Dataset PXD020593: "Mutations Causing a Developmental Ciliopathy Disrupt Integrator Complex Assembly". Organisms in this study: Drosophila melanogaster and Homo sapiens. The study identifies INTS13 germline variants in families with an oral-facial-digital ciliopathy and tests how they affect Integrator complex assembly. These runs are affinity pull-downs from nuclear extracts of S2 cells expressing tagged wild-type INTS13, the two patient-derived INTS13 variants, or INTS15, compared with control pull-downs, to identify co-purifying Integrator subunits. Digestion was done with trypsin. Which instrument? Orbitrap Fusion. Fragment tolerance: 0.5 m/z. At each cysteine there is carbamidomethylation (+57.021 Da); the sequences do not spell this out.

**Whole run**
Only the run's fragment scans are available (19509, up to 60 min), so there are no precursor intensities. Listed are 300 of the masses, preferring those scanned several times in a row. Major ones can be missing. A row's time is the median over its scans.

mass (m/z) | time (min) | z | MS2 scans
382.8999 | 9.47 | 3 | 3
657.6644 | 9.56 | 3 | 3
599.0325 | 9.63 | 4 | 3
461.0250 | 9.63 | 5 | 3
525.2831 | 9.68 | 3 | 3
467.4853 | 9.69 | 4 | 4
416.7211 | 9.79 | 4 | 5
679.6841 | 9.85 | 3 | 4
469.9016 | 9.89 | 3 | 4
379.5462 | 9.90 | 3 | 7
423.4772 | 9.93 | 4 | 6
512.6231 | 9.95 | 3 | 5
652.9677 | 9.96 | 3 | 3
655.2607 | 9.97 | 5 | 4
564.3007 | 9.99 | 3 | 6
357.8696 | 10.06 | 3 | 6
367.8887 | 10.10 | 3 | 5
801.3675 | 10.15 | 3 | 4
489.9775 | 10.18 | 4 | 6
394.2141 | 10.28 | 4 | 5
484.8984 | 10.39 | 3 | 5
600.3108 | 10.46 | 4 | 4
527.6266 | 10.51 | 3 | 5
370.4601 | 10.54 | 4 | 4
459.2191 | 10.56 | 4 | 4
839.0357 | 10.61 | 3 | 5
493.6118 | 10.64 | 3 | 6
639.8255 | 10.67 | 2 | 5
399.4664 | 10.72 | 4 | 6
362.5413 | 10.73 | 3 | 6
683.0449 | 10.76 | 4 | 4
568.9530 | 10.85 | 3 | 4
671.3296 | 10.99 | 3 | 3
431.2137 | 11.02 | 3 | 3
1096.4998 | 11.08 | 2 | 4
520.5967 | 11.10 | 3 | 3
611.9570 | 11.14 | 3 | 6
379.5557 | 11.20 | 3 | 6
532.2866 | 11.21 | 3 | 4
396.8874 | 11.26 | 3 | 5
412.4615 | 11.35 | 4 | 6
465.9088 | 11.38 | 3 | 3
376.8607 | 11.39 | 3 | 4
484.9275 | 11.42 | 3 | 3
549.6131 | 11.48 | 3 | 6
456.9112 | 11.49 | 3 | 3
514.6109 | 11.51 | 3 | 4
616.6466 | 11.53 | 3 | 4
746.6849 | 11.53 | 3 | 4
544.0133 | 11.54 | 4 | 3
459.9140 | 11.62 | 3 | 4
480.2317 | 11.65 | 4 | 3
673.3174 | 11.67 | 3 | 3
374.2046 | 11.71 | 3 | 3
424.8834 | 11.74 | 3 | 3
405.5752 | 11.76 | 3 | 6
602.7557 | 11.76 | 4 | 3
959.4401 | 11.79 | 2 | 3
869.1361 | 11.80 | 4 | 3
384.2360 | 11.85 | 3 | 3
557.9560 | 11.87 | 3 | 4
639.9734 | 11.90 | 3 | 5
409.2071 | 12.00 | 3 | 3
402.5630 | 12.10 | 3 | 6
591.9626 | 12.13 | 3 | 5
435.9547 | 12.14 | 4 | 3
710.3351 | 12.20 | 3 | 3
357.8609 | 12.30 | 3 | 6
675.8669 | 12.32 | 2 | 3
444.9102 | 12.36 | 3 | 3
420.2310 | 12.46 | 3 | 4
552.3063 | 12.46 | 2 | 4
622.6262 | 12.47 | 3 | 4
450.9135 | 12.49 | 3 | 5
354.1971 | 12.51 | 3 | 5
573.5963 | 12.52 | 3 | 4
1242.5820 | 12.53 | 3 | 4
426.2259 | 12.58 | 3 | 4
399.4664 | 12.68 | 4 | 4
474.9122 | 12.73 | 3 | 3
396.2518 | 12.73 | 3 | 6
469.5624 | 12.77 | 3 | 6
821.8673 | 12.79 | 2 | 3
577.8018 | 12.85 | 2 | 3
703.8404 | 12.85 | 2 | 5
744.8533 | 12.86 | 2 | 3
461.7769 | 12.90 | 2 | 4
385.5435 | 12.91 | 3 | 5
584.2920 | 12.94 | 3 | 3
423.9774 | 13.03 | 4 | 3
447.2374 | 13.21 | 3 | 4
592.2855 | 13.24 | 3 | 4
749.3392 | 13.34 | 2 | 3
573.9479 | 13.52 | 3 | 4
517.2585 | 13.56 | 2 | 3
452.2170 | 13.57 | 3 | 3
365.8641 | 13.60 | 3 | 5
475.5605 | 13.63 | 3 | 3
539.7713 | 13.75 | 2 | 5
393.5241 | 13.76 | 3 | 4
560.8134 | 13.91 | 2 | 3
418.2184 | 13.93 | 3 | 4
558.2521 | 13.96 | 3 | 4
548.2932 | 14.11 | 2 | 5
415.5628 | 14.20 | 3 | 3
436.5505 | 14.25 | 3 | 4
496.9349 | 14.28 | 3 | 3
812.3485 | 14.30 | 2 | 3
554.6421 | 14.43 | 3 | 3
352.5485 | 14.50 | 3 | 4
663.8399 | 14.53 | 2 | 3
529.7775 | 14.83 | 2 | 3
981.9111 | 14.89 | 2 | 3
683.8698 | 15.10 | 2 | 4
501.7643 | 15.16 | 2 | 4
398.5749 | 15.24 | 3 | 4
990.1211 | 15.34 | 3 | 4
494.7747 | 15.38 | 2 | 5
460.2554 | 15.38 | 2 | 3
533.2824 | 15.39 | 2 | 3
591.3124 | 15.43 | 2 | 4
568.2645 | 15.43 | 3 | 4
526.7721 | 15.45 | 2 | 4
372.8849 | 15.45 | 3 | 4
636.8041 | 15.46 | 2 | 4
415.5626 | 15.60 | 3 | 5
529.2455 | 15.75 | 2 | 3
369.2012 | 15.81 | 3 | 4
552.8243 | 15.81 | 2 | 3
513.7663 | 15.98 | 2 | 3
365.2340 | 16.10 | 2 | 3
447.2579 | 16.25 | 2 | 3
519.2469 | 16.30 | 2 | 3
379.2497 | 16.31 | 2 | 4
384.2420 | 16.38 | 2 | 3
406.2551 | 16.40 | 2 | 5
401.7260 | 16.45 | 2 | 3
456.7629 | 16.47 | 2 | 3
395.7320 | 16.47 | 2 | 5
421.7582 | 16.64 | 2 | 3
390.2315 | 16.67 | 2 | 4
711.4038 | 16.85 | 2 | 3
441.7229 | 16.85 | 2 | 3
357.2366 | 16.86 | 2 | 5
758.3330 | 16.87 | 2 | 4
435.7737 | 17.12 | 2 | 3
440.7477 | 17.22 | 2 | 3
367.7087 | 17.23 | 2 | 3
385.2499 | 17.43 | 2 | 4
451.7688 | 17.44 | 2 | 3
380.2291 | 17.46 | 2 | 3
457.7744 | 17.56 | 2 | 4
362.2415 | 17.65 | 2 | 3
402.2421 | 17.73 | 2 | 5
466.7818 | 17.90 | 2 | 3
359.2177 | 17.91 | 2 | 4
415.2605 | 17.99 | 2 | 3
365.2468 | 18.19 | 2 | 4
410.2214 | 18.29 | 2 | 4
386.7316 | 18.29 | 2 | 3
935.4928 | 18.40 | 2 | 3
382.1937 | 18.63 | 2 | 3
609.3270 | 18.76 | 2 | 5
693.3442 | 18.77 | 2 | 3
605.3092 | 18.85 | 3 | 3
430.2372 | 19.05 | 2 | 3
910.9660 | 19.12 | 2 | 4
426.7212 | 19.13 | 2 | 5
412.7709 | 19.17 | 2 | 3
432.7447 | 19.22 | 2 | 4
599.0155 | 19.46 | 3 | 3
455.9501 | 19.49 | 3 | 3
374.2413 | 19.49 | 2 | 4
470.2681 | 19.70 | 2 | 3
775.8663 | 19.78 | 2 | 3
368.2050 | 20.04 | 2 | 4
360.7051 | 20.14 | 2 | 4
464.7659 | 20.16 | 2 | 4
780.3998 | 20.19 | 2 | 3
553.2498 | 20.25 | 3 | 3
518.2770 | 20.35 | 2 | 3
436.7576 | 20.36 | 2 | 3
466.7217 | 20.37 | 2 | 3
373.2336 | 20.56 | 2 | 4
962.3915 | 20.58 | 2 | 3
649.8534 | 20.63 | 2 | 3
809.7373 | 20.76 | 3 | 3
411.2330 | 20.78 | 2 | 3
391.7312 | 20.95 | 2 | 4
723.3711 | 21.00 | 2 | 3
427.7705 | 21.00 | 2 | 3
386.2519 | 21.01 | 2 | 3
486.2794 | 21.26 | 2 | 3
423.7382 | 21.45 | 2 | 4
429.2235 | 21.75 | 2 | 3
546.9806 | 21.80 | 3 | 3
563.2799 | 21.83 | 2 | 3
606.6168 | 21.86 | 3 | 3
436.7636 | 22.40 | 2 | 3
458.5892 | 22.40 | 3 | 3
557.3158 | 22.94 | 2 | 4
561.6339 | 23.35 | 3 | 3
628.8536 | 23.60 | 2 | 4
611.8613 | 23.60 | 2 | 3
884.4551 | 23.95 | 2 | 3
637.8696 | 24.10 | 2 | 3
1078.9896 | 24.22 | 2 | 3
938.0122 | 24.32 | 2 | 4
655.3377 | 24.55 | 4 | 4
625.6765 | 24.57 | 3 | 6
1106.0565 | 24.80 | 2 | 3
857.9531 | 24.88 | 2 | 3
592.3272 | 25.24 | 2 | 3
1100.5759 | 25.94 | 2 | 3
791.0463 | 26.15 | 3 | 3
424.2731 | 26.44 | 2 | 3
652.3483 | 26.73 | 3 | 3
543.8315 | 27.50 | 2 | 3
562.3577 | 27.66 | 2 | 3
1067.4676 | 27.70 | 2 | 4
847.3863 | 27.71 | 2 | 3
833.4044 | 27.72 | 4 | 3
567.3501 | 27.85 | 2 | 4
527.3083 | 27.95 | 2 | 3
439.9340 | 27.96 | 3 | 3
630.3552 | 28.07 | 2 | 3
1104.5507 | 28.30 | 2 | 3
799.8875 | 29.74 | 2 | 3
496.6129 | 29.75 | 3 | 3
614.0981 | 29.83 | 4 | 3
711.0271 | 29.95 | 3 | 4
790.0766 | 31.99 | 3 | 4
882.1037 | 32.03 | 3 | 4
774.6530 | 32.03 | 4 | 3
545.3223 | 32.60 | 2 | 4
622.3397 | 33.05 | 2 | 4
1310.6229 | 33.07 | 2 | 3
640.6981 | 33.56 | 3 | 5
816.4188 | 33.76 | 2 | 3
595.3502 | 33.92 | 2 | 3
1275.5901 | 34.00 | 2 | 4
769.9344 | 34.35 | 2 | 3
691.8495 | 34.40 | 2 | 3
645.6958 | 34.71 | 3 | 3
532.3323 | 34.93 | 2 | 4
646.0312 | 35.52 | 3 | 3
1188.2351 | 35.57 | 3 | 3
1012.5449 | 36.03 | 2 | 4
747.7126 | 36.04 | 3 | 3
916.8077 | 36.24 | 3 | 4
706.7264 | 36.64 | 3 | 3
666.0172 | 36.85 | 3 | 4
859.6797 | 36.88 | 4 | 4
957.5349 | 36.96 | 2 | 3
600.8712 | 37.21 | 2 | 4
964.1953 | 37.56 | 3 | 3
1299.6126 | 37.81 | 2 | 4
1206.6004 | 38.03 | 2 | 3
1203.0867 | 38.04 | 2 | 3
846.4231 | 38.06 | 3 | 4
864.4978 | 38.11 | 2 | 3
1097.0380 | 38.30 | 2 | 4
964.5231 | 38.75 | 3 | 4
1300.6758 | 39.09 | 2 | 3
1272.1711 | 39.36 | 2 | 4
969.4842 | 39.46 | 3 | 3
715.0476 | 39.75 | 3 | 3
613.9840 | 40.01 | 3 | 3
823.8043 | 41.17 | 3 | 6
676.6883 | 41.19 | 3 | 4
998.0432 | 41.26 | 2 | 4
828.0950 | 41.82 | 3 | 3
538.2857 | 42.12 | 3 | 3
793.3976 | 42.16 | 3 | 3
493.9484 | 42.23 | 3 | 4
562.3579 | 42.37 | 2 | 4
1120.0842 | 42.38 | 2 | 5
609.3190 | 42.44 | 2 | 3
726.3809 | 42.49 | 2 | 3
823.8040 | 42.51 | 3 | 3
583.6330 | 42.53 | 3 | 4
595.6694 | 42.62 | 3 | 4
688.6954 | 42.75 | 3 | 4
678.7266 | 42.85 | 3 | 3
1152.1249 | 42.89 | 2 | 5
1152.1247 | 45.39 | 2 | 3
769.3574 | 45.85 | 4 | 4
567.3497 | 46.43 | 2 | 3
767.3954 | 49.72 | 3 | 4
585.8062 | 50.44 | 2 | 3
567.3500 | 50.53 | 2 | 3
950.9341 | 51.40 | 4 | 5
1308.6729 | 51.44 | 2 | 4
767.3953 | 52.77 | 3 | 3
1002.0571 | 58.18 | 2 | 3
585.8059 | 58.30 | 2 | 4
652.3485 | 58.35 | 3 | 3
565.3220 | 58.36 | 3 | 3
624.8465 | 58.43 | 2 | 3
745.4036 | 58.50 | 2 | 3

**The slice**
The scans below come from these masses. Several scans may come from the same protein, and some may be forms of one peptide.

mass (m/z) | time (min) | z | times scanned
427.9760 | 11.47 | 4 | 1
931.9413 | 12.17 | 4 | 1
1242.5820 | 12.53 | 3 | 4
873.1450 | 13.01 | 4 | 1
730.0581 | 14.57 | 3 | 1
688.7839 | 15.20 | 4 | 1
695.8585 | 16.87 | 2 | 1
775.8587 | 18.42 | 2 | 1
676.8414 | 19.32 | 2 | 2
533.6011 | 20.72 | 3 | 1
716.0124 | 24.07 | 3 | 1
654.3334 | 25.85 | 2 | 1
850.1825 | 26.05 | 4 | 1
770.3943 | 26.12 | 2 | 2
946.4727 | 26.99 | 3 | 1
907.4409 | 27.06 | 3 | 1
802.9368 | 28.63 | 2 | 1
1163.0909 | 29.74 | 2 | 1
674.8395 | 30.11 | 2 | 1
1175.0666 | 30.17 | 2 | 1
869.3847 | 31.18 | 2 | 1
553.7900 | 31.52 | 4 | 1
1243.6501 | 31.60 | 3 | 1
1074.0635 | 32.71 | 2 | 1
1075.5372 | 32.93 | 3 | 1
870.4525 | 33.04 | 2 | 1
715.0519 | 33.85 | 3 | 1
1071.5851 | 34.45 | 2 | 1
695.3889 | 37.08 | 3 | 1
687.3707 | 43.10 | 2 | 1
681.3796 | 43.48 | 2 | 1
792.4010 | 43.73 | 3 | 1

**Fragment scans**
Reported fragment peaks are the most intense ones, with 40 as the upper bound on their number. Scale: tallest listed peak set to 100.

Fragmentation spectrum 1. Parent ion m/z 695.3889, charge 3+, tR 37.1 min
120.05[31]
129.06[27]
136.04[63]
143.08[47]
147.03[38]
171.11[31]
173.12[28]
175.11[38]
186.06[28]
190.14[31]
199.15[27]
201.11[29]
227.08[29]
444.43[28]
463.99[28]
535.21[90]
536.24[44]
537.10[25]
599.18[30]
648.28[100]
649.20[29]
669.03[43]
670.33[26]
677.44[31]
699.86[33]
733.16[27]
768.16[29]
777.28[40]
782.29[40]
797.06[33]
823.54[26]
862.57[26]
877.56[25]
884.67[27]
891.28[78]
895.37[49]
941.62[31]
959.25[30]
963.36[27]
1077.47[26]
Top hit: GLGSLQLLLLNANEISCIR
Conf.: firm
Other contenders: none
Protein: Protein slit (sli, P24014, Drosophila melanogaster)
Ion assignments: 143.08 a2+ | 171.11 b2+ | 175.11 y1+ | 535.21 y4+ | 648.28 y5+ | 649.20 y5+ M+1 | 777.28 y6+ | 782.29 b8+ | 891.28 y7+ | 895.37 b9+

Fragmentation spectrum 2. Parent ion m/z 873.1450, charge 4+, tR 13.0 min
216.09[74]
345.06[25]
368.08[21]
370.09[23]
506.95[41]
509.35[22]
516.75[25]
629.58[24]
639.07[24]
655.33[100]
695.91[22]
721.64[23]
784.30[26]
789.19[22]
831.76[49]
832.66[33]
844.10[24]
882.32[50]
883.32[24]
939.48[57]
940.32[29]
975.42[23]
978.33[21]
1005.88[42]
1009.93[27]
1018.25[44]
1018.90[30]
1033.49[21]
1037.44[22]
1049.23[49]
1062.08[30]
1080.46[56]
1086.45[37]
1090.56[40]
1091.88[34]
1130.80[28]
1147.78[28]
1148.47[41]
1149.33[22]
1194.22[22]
Top hit: SQQLQHQQSEN[Deamidated]GSSANTSGQDQDTFEPRPSAK as its M+1 isotope
Conf.: fair
Other contenders: SQQ[Deamidated]LQHQQSENGSSANTSGQDQDTFEPRPSAK as its M+1 isotope (speculative)
Protein: RE28271p (Dmel\CG5726, Q7JRH5, Drosophila melanogaster), if the peptide is right
Ion assignments, assuming the first: 216.09 b2+ | 516.75 y9++ | 655.33 y6+ | 695.91 y12++ | 784.30 y7+ | 831.76 y15++ or y24-H2O+++ | 882.32 y16++ | 939.48 y17++ | 975.42 y18++ | 978.33 b8+ | 1009.93 y19-NH3++ or y19-H2O++ | 1018.25 y19++ | 1037.44 a9+ | 1049.23 y29+++ | 1062.08 y20++ | 1090.56 y21++ | 1091.88 y30+++ | 1148.47 y22++

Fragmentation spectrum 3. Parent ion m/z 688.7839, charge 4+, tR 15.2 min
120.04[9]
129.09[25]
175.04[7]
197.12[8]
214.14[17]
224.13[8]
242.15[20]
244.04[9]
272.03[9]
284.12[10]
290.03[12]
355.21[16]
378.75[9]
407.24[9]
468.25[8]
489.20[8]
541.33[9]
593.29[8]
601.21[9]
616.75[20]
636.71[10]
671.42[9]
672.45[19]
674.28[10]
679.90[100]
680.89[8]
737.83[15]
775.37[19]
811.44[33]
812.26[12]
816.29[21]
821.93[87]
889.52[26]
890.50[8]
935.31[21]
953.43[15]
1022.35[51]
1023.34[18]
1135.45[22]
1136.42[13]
Top hit: ECPGENCGAGVFMAAHEDRHYCGK
Conf.: good
Other contenders: none
Protein: Ubiquitin-ribosomal protein eS31 fusion protein (RpS27A, P15357, Drosophila melanogaster)
Ion assignments: 120.04 immonium F | 129.09 y1-H2O+ | 272.03 b2-H2O+ | 290.03 b2+ | 468.25 y7++ | 541.33 y13+++ | 593.29 y15+++ | 601.21 y9++ | 672.45 y11++ | 737.83 y12++ | 811.44 y13++ | 821.93 y22+++ | 889.52 y15++ | 935.31 y7+ | 953.43 y17++

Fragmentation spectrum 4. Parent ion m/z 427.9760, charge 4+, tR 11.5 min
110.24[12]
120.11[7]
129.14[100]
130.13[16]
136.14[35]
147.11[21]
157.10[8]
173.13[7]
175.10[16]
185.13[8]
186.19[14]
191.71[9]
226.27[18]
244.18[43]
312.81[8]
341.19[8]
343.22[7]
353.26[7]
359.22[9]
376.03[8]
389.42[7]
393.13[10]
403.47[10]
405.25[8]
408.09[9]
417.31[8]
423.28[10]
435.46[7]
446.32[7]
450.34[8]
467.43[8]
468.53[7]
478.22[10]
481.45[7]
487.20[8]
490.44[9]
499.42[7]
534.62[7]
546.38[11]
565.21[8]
Top hit: no confident match

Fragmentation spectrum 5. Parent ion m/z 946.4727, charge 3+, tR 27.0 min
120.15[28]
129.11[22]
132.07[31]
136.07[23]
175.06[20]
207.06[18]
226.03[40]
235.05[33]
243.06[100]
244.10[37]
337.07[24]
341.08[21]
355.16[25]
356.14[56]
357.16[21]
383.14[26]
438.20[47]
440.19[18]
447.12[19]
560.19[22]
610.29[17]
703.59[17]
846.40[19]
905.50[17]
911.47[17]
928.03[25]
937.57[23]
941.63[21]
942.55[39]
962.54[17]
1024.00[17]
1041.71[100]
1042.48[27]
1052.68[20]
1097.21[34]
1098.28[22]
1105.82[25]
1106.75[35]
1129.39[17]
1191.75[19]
Top hit: NQLTGIEPNAFEGASHIQELQLGENK
Conf.: tentative
Other contenders: none
Protein: Protein slit (sli, P24014, Drosophila melanogaster), if the peptide is right
Ion assignments: 120.15 immonium F | 129.11 y1-H2O+ | 226.03 b2-NH3+ | 243.06 b2+ | 356.14 b3+ | 440.19 b4-NH3+ | 447.12 y4+ | 560.19 y5+ | 610.29 b6-NH3+ | 1041.71 y19++ | 1097.21 y20-H2O++ | 1105.82 y20++

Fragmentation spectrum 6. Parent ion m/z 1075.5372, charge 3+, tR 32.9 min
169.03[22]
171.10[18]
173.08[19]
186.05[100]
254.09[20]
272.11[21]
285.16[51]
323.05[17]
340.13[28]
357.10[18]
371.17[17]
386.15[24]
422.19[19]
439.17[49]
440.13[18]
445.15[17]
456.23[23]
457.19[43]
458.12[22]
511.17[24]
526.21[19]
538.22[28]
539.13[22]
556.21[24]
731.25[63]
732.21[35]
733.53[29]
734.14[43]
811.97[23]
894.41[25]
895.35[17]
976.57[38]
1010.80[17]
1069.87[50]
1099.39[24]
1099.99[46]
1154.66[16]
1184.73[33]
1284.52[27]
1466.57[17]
Top hit: GQVTAVADDGIFVDVDGVPESMKYPFVNVR
Conf.: good
Other contenders: none
Protein: Fragile X messenger ribonucleoprotein 1 homolog (Fmr1, Q9NFU0, Drosophila melanogaster)
Ion assignments: 169.03 b2-NH3+ | 186.05 b2+ | 285.16 b3+ | 371.17 y3-NH3+ | 386.15 b4+ | 439.17 b5-H2O+ | 457.19 b5+ | 538.22 b6-H2O+ | 556.21 b6+ | 731.25 y6+ | 732.21 y6+ M+1 | 733.53 y19+++ | 734.14 y12++ | 811.97 y14++ | 894.41 y7+ | 895.35 y7+ M+1 | 976.57 y17++ | 1069.87 prec-H2O+++ | 1099.99 y19++ | 1184.73 y21++ | 1466.57 y12+

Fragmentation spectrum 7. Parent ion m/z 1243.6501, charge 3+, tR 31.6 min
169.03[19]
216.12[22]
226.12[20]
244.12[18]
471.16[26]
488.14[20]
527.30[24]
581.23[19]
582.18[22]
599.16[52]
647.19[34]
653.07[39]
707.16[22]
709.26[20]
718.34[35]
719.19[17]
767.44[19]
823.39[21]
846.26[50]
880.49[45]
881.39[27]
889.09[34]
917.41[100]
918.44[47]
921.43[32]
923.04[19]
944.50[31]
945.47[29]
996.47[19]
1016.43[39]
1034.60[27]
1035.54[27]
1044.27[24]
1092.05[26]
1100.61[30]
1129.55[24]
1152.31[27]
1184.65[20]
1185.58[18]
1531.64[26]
Top hit: APSQSQPMQVLHINLDQPTISQADLVAQAGGSLSVK
Conf.: good
Other contenders: none
Protein: LD41464p (Dmel\CG17002, Q7JQT8, Drosophila melanogaster)
Ion assignments: 169.03 b2+ | 471.16 b5+ | 581.23 b6-H2O+ | 582.18 b6-NH3+ | 599.16 b6+ | 647.19 y7+ | 653.07 b12++ | 709.26 b13++ | 718.34 y8+ | 719.19 y8+ M+1 | 823.39 b15++ | 846.26 y9+ | 880.49 b16++ | 917.41 y10+ | 918.44 y10+ M+1 | 921.43 y19++ | 944.50 b17++ | 1016.43 y11+ | 1034.60 b19-H2O++ or y21-NH3++ | 1044.27 y30+++ | 1129.55 y12+ | 1531.64 b14+

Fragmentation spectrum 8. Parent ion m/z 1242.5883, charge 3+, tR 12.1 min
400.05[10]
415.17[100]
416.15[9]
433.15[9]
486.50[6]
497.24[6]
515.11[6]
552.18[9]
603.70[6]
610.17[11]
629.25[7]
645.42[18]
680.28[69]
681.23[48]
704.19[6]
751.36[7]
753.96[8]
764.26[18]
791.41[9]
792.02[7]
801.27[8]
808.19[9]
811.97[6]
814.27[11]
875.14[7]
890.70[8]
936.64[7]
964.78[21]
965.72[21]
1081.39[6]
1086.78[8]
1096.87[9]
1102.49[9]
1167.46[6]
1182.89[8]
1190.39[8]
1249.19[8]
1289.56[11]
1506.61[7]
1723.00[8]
Top hit: NNNGPSNTN[Deamidated]GAVANNNNKPQSAQQPQQQQPPAPGNK as its M+1 isotope
Conf.: speculative
Other contenders: NNN[Deamidated]GPSNTNGAVANNNNKPQSAQQPQQQQPPAPGNK as its M+1 isotope (speculative); NNNGPSNTNGAVANNNN[Deamidated]KPQSAQQPQQQQPPAPGNK as its M+1 isotope (speculative); NNNGPSNTNGAVANNN[Deamidated]NKPQSAQQPQQQQPPAPGNK as its M+1 isotope (speculative)
Protein: Fragile X messenger ribonucleoprotein 1 homolog (Fmr1, Q9NFU0, Drosophila melanogaster), if the peptide is right
Ion assignments, assuming the first: 400.05 b4+ | 415.17 y4+ | 416.15 y4+ M+1 | 497.24 b5+ | 645.42 y12++ | 680.28 y7+ | 791.41 y8-NH3+ | 964.78 y18++ | 1081.39 b22-H2O++ | 1289.56 y12+

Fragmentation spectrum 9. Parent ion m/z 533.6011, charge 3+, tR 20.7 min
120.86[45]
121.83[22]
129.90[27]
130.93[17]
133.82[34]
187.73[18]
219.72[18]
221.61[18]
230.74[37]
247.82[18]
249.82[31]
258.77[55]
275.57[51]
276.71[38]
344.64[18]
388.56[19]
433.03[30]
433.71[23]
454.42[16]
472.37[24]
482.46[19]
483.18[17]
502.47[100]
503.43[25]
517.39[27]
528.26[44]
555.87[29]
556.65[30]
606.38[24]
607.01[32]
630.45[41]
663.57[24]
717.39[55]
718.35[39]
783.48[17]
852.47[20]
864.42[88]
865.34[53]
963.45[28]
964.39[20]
Top hit: CNLTFVFSKPEEK
Conf.: firm
Other contenders: none
Protein: Ubiquitin-ribosomal protein eS31 fusion protein (RpS27A, P15357, Drosophila melanogaster)
Ion assignments: 433.03 y7++ | 472.37 b4-NH3+ | 482.46 y8++ | 502.47 y4+ | 503.43 y4+ M+1 | 555.87 y9++ | 606.38 y10++ | 630.45 y5+ | 717.39 y6+ | 864.42 y7+ | 865.34 y7+ M+1 | 963.45 y8+ | 964.39 y8+ M+1

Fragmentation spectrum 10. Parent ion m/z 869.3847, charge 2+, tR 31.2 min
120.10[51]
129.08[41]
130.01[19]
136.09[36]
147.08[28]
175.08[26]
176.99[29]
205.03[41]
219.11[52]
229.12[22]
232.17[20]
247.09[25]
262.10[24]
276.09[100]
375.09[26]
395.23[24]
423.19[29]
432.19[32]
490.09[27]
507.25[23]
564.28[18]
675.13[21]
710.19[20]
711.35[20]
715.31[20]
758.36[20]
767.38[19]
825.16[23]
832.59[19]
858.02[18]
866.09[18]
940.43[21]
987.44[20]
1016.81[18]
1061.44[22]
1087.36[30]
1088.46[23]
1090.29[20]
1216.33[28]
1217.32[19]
Top hit: GFAFVEFDDYDAVDK
Conf.: firm
Other contenders: none
Protein: Ribonucleoprotein RB97D (Rb97D, Q02926, Drosophila melanogaster)
Ion assignments: 120.10 immonium F | 129.08 y1-H2O+ | 136.09 immonium Y | 147.08 y1+ | 176.99 a2+ | 205.03 b2+ | 262.10 y2+ | 276.09 b3+ | 395.23 a4+ | 423.19 b4+ | 432.19 y4+ | 710.19 y6+ | 758.36 y13-H2O++ | 767.38 y13++ | 940.43 y8+ | 1087.36 y9+ | 1088.46 y9+ M+1 | 1216.33 y10+ | 1217.32 y10+ M+1

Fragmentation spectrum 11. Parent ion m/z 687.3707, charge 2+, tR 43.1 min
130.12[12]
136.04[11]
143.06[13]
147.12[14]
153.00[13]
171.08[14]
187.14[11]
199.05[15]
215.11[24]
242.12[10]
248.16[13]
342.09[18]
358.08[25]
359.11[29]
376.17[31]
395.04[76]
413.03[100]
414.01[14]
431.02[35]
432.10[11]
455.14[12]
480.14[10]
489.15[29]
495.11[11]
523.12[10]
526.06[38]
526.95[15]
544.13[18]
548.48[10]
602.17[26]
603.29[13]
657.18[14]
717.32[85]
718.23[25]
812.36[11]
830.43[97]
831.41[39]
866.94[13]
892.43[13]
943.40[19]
Top hit: SVPM[Oxidation]LLEENVVK
Conf.: good
Other contenders: none
Protein: Uninflatable, isoform C (uif, E1JHA6, Drosophila melanogaster)
Ion assignments: 147.12 y1+ | 187.14 b2+ | 359.11 y6++ | 413.03 b4-H2O+ | 414.01 b4-H2O+ M+1 | 431.02 b4+ | 432.10 b4+ M+1 | 526.06 b5-H2O+ | 526.95 b5-H2O+ M+1 | 544.13 b5+ | 657.18 b6+ | 717.32 y6+ | 718.23 y6+ M+1 | 812.36 y7-H2O+ | 830.43 y7+ | 831.41 y7+ M+1 | 943.40 y8+

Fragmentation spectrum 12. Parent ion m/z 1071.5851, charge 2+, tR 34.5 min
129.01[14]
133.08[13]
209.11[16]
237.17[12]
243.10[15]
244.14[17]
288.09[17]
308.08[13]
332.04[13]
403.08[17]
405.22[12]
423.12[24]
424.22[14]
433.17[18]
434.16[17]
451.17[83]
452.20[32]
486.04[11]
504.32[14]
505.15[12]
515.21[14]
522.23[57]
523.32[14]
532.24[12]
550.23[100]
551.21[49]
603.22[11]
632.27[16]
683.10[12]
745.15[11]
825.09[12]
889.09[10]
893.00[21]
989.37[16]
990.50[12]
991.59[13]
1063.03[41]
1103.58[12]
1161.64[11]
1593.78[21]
Top hit: ELAHVPFVFIGTVESIANAK
Conf.: good
Other contenders: none
Protein: Fragile X messenger ribonucleoprotein 1 homolog (Fmr1, Q9NFU0, Drosophila melanogaster)
Ion assignments: 129.01 y1-H2O+ | 243.10 b2+ | 332.04 y3+ | 403.08 y4+ | 423.12 a4+ | 433.17 b4-H2O+ | 451.17 b4+ | 452.20 b4+ M+1 | 522.23 a5+ | 532.24 b5-H2O+ | 550.23 b5+ | 551.21 b5+ M+1 | 603.22 y6+ | 989.37 y10+ | 990.50 y10+ M+1

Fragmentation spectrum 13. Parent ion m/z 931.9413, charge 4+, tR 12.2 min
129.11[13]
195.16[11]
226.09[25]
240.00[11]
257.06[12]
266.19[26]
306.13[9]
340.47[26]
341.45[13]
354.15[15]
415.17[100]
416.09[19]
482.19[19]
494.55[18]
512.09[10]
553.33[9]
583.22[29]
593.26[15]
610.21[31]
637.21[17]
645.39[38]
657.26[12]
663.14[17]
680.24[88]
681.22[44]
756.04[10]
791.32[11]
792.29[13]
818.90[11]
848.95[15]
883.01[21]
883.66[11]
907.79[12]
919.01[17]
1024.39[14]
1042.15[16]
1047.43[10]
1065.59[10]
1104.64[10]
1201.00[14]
Top hit: NNN[Deamidated]GPSNTNGAVANNNNKPQSAQQPQQQQPPAPGNK
Conf.: speculative
Other contenders: NNNGPSNTN[Deamidated]GAVANNNNKPQSAQQPQQQQPPAPGNK (speculative); N[Deamidated]NNGPSNTNGAVANNNNKPQSAQQPQQQQPPAPGNK (speculative)
Protein: Fragile X messenger ribonucleoprotein 1 homolog (Fmr1, Q9NFU0, Drosophila melanogaster), if the peptide is right
Ion assignments, assuming the first: 129.11 y1-H2O+ | 415.17 y4+ | 416.09 y4+ M+1 | 583.22 y6+ | 645.39 y12++ | 680.24 y7+ | 681.22 y7+ M+1 | 791.32 y8-NH3+ | 919.01 y26+++ | 1024.39 b11-H2O+ | 1042.15 b11+ | 1047.43 y10-NH3+ or y30+++

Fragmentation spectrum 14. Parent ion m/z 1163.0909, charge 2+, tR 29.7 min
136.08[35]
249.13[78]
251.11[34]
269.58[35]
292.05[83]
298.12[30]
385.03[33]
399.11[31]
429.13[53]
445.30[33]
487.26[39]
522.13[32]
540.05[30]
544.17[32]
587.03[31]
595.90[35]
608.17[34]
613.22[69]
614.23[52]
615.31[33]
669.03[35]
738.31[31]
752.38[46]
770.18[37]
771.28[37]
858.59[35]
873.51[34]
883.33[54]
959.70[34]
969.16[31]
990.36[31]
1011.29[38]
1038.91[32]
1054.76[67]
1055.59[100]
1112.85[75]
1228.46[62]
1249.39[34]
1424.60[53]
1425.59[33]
Top hit: TFYQFTLPVPEELREEAQK
Conf.: good
Other contenders: none
Protein: Fragile X messenger ribonucleoprotein 1 homolog (Fmr1, Q9NFU0, Drosophila melanogaster)
Ion assignments: 136.08 immonium Y | 249.13 b2+ | 522.13 b4-H2O+ | 540.05 b4+ | 771.28 b6-NH3+ | 873.51 y7+ | 883.33 b7-H2O+ | 1038.91 y17++ | 1112.85 y18++ | 1228.46 y10+ | 1424.60 y12+ | 1425.59 y12+ M+1

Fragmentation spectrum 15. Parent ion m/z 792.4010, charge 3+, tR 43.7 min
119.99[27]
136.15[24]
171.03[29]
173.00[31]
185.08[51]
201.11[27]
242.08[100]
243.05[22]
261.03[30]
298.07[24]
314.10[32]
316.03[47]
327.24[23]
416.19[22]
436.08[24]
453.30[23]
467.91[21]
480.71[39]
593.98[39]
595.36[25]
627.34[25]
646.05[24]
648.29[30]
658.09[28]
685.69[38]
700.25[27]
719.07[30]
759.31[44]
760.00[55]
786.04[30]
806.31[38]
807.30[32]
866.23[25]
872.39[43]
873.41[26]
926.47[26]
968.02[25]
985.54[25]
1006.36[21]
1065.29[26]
Top hit: no reliable match

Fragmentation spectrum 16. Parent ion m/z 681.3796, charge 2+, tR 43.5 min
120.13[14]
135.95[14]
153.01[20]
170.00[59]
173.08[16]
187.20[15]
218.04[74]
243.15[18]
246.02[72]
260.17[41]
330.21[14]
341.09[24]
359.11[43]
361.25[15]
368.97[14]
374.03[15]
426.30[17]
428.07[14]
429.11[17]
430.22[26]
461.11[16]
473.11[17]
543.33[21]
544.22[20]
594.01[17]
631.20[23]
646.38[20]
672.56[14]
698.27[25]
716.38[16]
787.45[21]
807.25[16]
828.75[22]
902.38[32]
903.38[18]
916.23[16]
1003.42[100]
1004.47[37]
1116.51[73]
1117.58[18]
Top hit: NMLTDMILGLLK
Conf.: firm
Other contenders: none
Protein: RNA helicase (cg3225, Q9VR29, Drosophila melanogaster)
Ion assignments: 218.04 a2+ | 243.15 y2-NH3+ | 246.02 b2+ | 260.17 y2+ | 341.09 b3-H2O+ | 359.11 b3+ | 430.22 y4+ | 543.33 y5+ | 672.56 prec-H2O++ | 787.45 y7+ | 902.38 y8+ | 903.38 y8+ M+1 | 1003.42 y9+ | 1004.47 y9+ M+1 | 1116.51 y10+ | 1117.58 y10+ M+1

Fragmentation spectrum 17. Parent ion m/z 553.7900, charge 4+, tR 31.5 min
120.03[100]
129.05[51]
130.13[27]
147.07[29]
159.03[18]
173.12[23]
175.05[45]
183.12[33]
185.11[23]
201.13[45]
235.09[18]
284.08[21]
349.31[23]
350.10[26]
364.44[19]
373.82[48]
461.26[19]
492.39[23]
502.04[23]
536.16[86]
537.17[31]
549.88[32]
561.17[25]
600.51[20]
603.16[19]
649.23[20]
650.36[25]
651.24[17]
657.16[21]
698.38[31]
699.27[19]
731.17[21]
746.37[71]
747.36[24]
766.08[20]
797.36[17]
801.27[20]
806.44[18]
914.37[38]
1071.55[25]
Top hit: FPHQFNDDLSTLVHLVTTK
Conf.: good
Other contenders: none
Protein: LD20667p (Zir, Q9VPI9, Drosophila melanogaster)
Ion assignments: 120.03 immonium F | 129.05 y1-H2O+ | 147.07 y1+ | 175.05 y3++ | 349.31 y3+ | 549.88 y10++ | 561.17 y5+ | 657.16 b5+ | 698.38 y6+ | 797.36 y7+

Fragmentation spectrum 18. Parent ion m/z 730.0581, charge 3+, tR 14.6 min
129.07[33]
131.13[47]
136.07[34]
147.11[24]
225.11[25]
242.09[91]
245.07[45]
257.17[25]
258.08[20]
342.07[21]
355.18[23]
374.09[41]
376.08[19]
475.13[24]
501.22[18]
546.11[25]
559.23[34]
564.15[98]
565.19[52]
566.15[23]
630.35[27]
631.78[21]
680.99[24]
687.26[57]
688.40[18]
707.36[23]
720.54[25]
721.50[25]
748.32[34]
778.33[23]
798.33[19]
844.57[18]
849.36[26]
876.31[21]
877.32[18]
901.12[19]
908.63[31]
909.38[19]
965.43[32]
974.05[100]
Top hit: LQLQQQHLQQQQGAGGGLQK
Conf.: good
Other contenders: none
Protein: LD44138p (l(3)05822, Q9VE96, Drosophila melanogaster)
Ion assignments: 129.07 y1-H2O+ | 147.11 y1+ | 225.11 b2-NH3+ | 242.09 b2+ | 257.17 y2-H2O+ | 355.18 b3+ | 559.23 y6+ | 630.35 y7+ | 687.26 y8+ or b11++ | 798.33 y9-NH3+ | 876.31 b7+ | 901.12 b17++ | 974.05 y18++

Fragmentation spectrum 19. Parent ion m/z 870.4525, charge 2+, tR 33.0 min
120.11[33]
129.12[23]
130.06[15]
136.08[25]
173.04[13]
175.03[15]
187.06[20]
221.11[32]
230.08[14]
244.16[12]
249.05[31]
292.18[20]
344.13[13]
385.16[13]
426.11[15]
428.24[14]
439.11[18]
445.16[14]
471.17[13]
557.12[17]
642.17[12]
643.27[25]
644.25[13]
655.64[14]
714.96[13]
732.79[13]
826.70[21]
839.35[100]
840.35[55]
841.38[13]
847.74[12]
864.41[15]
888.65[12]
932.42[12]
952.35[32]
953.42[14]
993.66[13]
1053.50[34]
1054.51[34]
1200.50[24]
Relative to scan 14, this peptide measures about 585.28 Da lighter. Recurring here: that scan's b2+. Shifted by that mass: scan 14's y10+ to 643.27 (y5+ here), y12+ to 839.35 (y7+ here).
Top hit: TFYQFTLPVPEELR
Conf.: firm
Other contenders: none
Protein: Fragile X messenger ribonucleoprotein 1 homolog (Fmr1, Q9NFU0, Drosophila melanogaster)
Ion assignments: 120.11 immonium F | 136.08 immonium Y | 175.03 y1+ | 221.11 a2+ | 249.05 b2+ | 643.27 y5+ | 644.25 y5+ M+1 | 839.35 y7+ | 840.35 y7+ M+1 | 952.35 y8+ | 953.42 y8+ M+1 | 1053.50 y9+ | 1200.50 y10+

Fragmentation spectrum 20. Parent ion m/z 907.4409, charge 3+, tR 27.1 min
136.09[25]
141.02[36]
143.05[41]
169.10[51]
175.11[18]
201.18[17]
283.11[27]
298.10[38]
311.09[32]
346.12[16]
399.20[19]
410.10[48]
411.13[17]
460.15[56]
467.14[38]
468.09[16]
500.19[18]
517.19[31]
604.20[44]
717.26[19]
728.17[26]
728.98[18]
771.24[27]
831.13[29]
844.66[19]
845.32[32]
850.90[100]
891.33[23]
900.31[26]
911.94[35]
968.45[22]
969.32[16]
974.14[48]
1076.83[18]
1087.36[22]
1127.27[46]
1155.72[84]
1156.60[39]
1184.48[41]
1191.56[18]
Top hit: GIPAETSELYLESNEIEQIHYER
Conf.: firm
Other contenders: none
Protein: Protein slit (sli, P24014, Drosophila melanogaster)
Ion assignments: 136.09 immonium Y | 143.05 a2+ | 175.11 y1+ | 467.14 y3+ | 604.20 y4+ | 717.26 y5+ | 845.32 y6+ | 850.90 y21+++ | 911.94 y14++ | 968.45 y15++ | 974.14 y7+ | 1076.83 y17++ | 1087.36 y8+ | 1127.27 y18++ or b20++ | 1191.56 y19++

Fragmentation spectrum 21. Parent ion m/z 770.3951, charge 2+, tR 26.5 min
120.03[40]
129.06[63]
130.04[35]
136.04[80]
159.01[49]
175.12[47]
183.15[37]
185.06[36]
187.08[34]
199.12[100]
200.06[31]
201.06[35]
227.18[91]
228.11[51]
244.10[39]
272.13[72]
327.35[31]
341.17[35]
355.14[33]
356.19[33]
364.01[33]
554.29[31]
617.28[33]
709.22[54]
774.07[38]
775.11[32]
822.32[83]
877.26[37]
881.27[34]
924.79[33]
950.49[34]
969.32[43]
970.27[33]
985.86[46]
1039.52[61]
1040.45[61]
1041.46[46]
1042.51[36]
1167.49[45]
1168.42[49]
Top hit: ILETNFLNADAYR
Conf.: firm
Other contenders: none
Protein: RE28271p (Dmel\CG5726, Q7JRH5, Drosophila melanogaster)
Ion assignments: 120.03 immonium F | 136.04 immonium Y | 175.12 y1+ | 199.12 a2+ | 227.18 b2+ | 355.14 y6++ | 356.19 b3+ | 554.29 b5-NH3+ | 709.22 y6+ | 822.32 y7+ | 969.32 y8+ | 970.27 y8+ M+1

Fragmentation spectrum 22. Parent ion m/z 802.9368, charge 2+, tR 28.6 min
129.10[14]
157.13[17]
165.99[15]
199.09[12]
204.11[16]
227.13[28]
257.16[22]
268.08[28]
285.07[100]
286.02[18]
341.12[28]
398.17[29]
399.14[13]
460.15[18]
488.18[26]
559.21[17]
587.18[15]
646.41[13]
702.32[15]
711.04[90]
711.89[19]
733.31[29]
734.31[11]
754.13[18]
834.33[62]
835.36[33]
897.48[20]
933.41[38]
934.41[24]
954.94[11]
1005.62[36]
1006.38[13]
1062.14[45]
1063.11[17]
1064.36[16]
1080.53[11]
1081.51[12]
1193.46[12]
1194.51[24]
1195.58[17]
Top hit: AIPENFVTSSASLLR
Conf.: firm
Other contenders: none
Protein: Protein slit (sli, P24014, Drosophila melanogaster)
Ion assignments: 157.13 a2+ or y1-H2O+ | 488.18 y4+ | 559.21 y5+ | 646.41 y6+ | 711.04 y13++ | 733.31 y7+ | 734.31 y7+ M+1 | 834.33 y8+ | 835.36 y8+ M+1 | 933.41 y9+ | 934.41 y9+ M+1 | 1080.53 y10+ | 1194.51 y11+ | 1195.58 y11+ M+1

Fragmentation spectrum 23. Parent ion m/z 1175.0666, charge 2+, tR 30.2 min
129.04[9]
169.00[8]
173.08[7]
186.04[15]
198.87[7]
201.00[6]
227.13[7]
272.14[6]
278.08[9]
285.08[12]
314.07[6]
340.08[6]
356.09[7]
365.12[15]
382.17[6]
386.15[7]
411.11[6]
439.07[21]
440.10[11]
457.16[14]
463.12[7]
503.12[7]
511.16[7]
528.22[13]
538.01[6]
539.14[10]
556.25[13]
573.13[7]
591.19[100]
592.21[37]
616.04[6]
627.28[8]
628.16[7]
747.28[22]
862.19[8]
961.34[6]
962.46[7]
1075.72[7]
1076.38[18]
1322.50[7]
Relative to scan 6, the neutral mass is about 875.47 Da lighter. Shared peaks include scan 6's b2+, b3+, b4+, b5+ and b6+. Shifted by that mass: scan 6's y12+ to 591.19 (y5+ here).
Top hit: GQVTAVADDGIFVDVDGVPESMK
Conf.: firm
Other contenders: none
Protein: Fragile X messenger ribonucleoprotein 1 homolog (Fmr1, Q9NFU0, Drosophila melanogaster)
Ion assignments: 129.04 y1-H2O+ | 169.00 b2-NH3+ | 186.04 b2+ | 278.08 y2+ | 285.08 b3+ | 365.12 y3+ | 386.15 b4+ | 439.07 b5-H2O+ | 457.16 b5+ | 528.22 a6+ | 539.14 b6-NH3+ | 556.25 b6+ | 573.13 y5-H2O+ | 591.19 y5+ | 592.21 y5+ M+1 | 627.28 b7+ | 747.28 y7+ | 862.19 y8+ or y16++ | 961.34 y9+ | 1076.38 y10+ | 1322.50 y12+

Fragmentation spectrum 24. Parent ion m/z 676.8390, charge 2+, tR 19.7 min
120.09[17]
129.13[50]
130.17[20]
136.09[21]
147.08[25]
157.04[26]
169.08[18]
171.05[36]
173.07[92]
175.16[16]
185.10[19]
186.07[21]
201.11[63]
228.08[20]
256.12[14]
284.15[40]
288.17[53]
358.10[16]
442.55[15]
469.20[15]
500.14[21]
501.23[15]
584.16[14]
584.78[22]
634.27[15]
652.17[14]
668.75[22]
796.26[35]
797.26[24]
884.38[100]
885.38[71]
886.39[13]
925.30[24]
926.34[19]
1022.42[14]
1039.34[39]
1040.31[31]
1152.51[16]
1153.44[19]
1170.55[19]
Top hit: SIINEGSNDYLK
Conf.: firm
Other contenders: none
Protein: Protein slit (sli, P24014, Drosophila melanogaster)
Ion assignments: 129.13 y1-H2O+ | 136.09 immonium Y | 147.08 y1+ | 173.07 a2+ | 201.11 b2+ | 634.27 y5-H2O+ | 652.17 y5+ | 668.75 prec-NH3++ | 796.26 y7+ | 925.30 y8+ | 1022.42 y9-NH3+ | 1039.34 y9+ | 1040.31 y9+ M+1 | 1152.51 y10+

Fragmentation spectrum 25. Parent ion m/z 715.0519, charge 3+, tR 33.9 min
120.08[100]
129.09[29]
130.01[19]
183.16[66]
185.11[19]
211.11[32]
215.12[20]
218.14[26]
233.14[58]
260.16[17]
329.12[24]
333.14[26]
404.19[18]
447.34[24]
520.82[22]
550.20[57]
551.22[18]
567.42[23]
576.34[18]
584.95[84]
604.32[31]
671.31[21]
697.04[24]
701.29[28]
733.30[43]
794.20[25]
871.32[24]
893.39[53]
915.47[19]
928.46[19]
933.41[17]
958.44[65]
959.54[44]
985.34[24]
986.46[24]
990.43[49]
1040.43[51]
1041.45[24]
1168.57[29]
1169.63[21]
Top hit: ELAHVPFVFIGTVESIAN[Deamidated]AK
Conf.: firm
Other contenders: none
Protein: Fragile X messenger ribonucleoprotein 1 homolog (Fmr1, Q9NFU0, Drosophila melanogaster)
Ion assignments: 120.08 immonium F | 129.09 y1-H2O+ | 215.12 a2+ | 218.14 y2+ | 333.14 y3+ | 404.19 y4+ | 447.34 b8++ | 520.82 b9++ | 550.20 b5+ | 551.22 b5+ M+1 | 604.32 y6+ | 697.04 b13-H2O++ | 733.30 y7+ | 794.20 b7+ | 893.39 b8+ | 915.47 y17++ or y9-H2O+ | 933.41 y9+ | 990.43 y10+ | 1040.43 b9+ | 1041.45 b9+ M+1

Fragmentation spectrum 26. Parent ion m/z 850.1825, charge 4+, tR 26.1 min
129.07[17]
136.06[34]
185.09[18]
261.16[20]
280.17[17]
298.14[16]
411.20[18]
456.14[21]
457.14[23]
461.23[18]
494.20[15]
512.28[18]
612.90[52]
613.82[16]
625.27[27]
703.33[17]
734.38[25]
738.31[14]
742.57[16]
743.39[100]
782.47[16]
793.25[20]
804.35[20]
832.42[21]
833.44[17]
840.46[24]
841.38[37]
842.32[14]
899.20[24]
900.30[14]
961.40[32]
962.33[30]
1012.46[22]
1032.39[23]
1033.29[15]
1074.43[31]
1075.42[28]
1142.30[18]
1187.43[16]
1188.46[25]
Top hit: TRPDSVDCTPPEYVTPGVSDPPILPLHPNVK
Conf.: tentative
Other contenders: none
Protein: Protein clueless (clu, A1ZAB5, Drosophila melanogaster), if the peptide is right
Ion assignments: 129.07 y1-H2O+ | 136.06 immonium Y | 457.14 y4+ | 612.90 y11++ | 804.35 y7+ | 840.46 y16++ | 1012.46 y9-H2O+ | 1032.39 b9+ | 1033.29 b9+ M+1

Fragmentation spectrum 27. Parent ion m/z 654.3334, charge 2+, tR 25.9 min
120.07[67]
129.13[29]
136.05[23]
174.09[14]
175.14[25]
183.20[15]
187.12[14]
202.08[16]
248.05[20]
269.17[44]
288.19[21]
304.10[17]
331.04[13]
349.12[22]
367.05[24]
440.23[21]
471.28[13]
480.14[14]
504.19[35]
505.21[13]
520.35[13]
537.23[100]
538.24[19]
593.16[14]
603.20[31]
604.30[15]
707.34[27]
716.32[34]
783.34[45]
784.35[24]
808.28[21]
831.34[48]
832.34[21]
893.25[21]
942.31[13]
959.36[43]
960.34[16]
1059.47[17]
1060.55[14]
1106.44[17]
Top hit: NSFQDLVSLER
Conf.: firm
Other contenders: none
Protein: Protein slit (sli, P24014, Drosophila melanogaster)
Ion assignments: 120.07 immonium F | 174.09 a2+ | 175.14 y1+ | 202.08 b2+ | 304.10 y2+ | 331.04 b3-H2O+ | 349.12 b3+ | 471.28 y8-H2O++ | 480.14 y8++ | 504.19 y4+ | 505.21 y4+ M+1 | 603.20 y5+ | 604.30 y5+ M+1 | 716.32 y6+ | 831.34 y7+ | 832.34 y7+ M+1 | 942.31 y8-NH3+ | 959.36 y8+ | 960.34 y8+ M+1 | 1106.44 y9+

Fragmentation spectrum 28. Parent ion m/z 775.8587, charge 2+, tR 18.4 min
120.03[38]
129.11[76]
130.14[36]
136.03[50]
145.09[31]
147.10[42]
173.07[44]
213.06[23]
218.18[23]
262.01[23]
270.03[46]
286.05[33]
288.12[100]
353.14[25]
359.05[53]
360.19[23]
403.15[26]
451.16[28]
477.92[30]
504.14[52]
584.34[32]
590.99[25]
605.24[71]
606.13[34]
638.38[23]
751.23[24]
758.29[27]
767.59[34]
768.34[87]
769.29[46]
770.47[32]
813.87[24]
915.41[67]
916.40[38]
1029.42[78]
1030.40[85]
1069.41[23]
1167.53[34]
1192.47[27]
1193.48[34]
Top hit: ATDAYNFYTTGQAK
Conf.: firm
Other contenders: none
Protein: Protein clueless (clu, A1ZAB5, Drosophila melanogaster)
Ion assignments: 120.03 immonium F | 129.11 y1-H2O+ | 136.03 immonium Y | 145.09 a2+ | 147.10 y1+ | 173.07 b2+ | 218.18 y2+ | 270.03 b3-H2O+ | 288.12 b3+ | 359.05 b4+ | 403.15 y4+ | 504.14 y5+ or b5-H2O+ | 605.24 y6+ | 606.13 y6+ M+1 | 751.23 y7-NH3+ | 768.34 y7+ | 769.29 y7+ M+1 | 915.41 y8+ | 916.40 y8+ M+1 | 1029.42 y9+ | 1030.40 b9-NH3+ | 1192.47 y10+

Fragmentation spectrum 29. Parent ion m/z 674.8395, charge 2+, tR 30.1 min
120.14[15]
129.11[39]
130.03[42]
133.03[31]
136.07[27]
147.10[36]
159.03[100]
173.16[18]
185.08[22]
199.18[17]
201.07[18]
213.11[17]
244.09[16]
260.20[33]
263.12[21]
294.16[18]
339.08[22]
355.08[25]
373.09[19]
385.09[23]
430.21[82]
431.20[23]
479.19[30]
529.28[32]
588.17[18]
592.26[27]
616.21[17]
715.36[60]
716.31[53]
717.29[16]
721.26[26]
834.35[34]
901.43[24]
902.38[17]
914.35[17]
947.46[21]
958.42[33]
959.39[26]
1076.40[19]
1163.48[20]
Top hit: ETCGWWVGIIK
Conf.: firm
Other contenders: none
Protein: Fragile X messenger ribonucleoprotein 1 homolog (Fmr1, Q9NFU0, Drosophila melanogaster)
Ion assignments: 129.11 y1-H2O+ | 130.03 y1-NH3+ | 147.10 y1+ | 159.03 immonium W | 213.11 b2-H2O+ | 260.20 y2+ | 373.09 b3-H2O+ or y3+ | 430.21 y4+ | 431.20 y4+ M+1 | 529.28 y5+ | 616.21 b5-H2O+ | 715.36 y6+ | 901.43 y7+ | 902.38 y7+ M+1 | 958.42 y8+ | 959.39 y8+ M+1

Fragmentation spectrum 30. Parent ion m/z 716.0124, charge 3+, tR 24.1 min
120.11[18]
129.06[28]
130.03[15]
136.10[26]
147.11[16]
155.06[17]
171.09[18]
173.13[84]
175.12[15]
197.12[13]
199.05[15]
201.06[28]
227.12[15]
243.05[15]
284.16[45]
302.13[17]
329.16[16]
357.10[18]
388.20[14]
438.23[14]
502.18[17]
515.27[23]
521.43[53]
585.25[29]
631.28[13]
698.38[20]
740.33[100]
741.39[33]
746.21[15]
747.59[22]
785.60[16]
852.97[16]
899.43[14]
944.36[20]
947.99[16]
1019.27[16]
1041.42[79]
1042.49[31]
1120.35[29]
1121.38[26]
Top hit: SLQLDNNQITCLDEHAFK
Conf.: firm
Other contenders: none
Protein: Protein slit (sli, P24014, Drosophila melanogaster)
Ion assignments: 120.11 immonium F | 129.06 y1-H2O+ | 147.11 y1+ | 173.13 a2+ | 201.06 b2+ | 329.16 b3+ | 502.18 y4+ | 631.28 y5+ | 746.21 y6+ | 852.97 y14++ | 1019.27 y8+ | 1120.35 y9+ | 1121.38 y9+ M+1

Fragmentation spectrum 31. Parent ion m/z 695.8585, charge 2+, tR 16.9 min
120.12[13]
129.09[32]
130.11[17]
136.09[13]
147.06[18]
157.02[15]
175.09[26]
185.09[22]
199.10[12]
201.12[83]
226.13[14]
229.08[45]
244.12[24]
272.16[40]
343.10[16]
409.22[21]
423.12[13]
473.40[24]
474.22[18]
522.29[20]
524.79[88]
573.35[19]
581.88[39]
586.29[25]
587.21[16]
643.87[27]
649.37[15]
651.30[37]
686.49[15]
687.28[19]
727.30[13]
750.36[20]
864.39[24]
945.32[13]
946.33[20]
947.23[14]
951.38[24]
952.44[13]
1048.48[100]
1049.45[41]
Top hit: DINPSNVELHPR
Conf.: firm
Other contenders: none
Protein: LD07457p (Ankrd11, Q8T0E7, Drosophila melanogaster)
Ion assignments: 157.02 y1-H2O+ | 175.09 y1+ | 201.12 a2+ | 229.08 b2+ | 272.16 y2+ | 343.10 b3+ | 409.22 y3+ | 423.12 b4-NH3+ | 522.29 y4+ | 524.79 y9++ | 581.88 y10++ | 651.30 y5+ | 750.36 y6+ | 864.39 y7+ | 951.38 y8+ | 952.44 y8+ M+1 | 1048.48 y9+ | 1049.45 y9+ M+1

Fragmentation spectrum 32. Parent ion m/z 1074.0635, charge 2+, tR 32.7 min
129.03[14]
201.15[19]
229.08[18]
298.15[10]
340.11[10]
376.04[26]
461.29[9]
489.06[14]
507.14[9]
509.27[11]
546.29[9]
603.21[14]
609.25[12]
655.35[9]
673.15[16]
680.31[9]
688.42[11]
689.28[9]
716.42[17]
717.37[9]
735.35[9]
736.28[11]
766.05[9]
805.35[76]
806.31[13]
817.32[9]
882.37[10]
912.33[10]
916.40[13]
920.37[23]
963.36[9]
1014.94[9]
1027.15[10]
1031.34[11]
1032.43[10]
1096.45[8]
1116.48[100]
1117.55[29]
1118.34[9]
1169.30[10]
Top hit: LTTPMFLGGLPVDPAQQAYK
Conf.: good
Other contenders: none
Protein: Protein slit (sli, P24014, Drosophila melanogaster)
Ion assignments: 129.03 y1-H2O+ | 298.15 b3-H2O+ | 509.27 y4+ | 805.35 y7+ | 806.31 y7+ M+1 | 916.40 y17++ | 920.37 y8+ | 1116.48 y10+ | 1117.55 y10+ M+1

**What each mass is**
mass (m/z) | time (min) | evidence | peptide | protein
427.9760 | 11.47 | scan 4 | no label | -
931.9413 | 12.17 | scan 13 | NNN[Deamidated]GPSNTNGAVANNNNKPQSAQQPQQQQPPAPGNK (only a guess) | Fmr1, if the peptide is right
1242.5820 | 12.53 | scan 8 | NNNGPSNTN[Deamidated]GAVANNNNKPQSAQQPQQQQPPAPGNK as its M+1 isotope (only a guess) | Fmr1, if the peptide is right
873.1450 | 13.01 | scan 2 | SQQLQHQQSEN[Deamidated]GSSANTSGQDQDTFEPRPSAK as its M+1 isotope (uncertain) | RE28271p (Q7JRH5), if the peptide is right
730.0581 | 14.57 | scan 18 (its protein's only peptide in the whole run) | LQLQQQHLQQQQGAGGGLQK | LD44138p (Q9VE96) (rests on one peptide)
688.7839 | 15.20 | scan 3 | ECPGENCGAGVFMAAHEDRHYCGK | RpS27A
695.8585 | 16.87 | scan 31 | DINPSNVELHPR | Ankrd11
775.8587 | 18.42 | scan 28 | ATDAYNFYTTGQAK | clu
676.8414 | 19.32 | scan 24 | SIINEGSNDYLK | sli
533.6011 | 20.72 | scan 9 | CNLTFVFSKPEEK | RpS27A
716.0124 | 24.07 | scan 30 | SLQLDNNQITCLDEHAFK | sli
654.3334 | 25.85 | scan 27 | NSFQDLVSLER | sli
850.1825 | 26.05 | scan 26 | TRPDSVDCTPPEYVTPGVSDPPILPLHPNVK (uncertain) | clu, if the peptide is right
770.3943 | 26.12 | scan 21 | ILETNFLNADAYR | RE28271p (Q7JRH5)
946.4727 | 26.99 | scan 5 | NQLTGIEPNAFEGASHIQELQLGENK (uncertain) | sli, if the peptide is right
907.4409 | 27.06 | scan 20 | GIPAETSELYLESNEIEQIHYER | sli
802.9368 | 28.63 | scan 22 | AIPENFVTSSASLLR | sli
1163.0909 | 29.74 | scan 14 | TFYQFTLPVPEELREEAQK | Fmr1
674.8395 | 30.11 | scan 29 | ETCGWWVGIIK | Fmr1
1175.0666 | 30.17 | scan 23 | GQVTAVADDGIFVDVDGVPESMK | Fmr1
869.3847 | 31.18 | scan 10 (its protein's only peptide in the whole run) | GFAFVEFDDYDAVDK | Rb97D (rests on one peptide)
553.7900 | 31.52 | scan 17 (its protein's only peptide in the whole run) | FPHQFNDDLSTLVHLVTTK | Zir (rests on one peptide)
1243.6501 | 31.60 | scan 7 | APSQSQPMQVLHINLDQPTISQADLVAQAGGSLSVK | LD41464p (Q7JQT8)
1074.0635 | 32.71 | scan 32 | LTTPMFLGGLPVDPAQQAYK | sli
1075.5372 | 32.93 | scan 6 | GQVTAVADDGIFVDVDGVPESMKYPFVNVR | Fmr1
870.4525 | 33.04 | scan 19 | TFYQFTLPVPEELR | Fmr1
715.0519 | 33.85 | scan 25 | ELAHVPFVFIGTVESIAN[Deamidated]AK | Fmr1
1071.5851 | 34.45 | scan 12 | ELAHVPFVFIGTVESIANAK | Fmr1
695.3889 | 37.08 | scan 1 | GLGSLQLLLLNANEISCIR | sli
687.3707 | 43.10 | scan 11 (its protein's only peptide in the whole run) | SVPM[Oxidation]LLEENVVK | uif (rests on one peptide)
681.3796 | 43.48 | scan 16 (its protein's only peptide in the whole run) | NMLTDMILGLLK | RNA helicase (Q9VR29) (rests on one peptide)
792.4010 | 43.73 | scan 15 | no label | -

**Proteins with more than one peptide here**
- Scans 1, 20, 22, 24, 27, 30 and 32: 7 peptides of Protein slit (sli, P24014, Drosophila melanogaster). These scans cover residues 142-152, 162-176, 200-217, 416-434, 763-785 and 1279-1310 of its 1504 residues. Scan 5 may belong here too.
- Scans 3 and 9: 2 peptides of Ubiquitin-ribosomal protein eS31 fusion protein (RpS27A, P15357, Drosophila melanogaster). These scans cover residues 120-156 of its 156 residues.
- Scans 6, 12, 14, 19, 23, 25 and 29: 6 peptides of Fragile X messenger ribonucleoprotein 1 homolog (Fmr1, Q9NFU0, Drosophila melanogaster). These scans cover residues 18-47, 77-87, 127-145 and 337-356 of its 684 residues. Scans 8 and 13 may belong here too.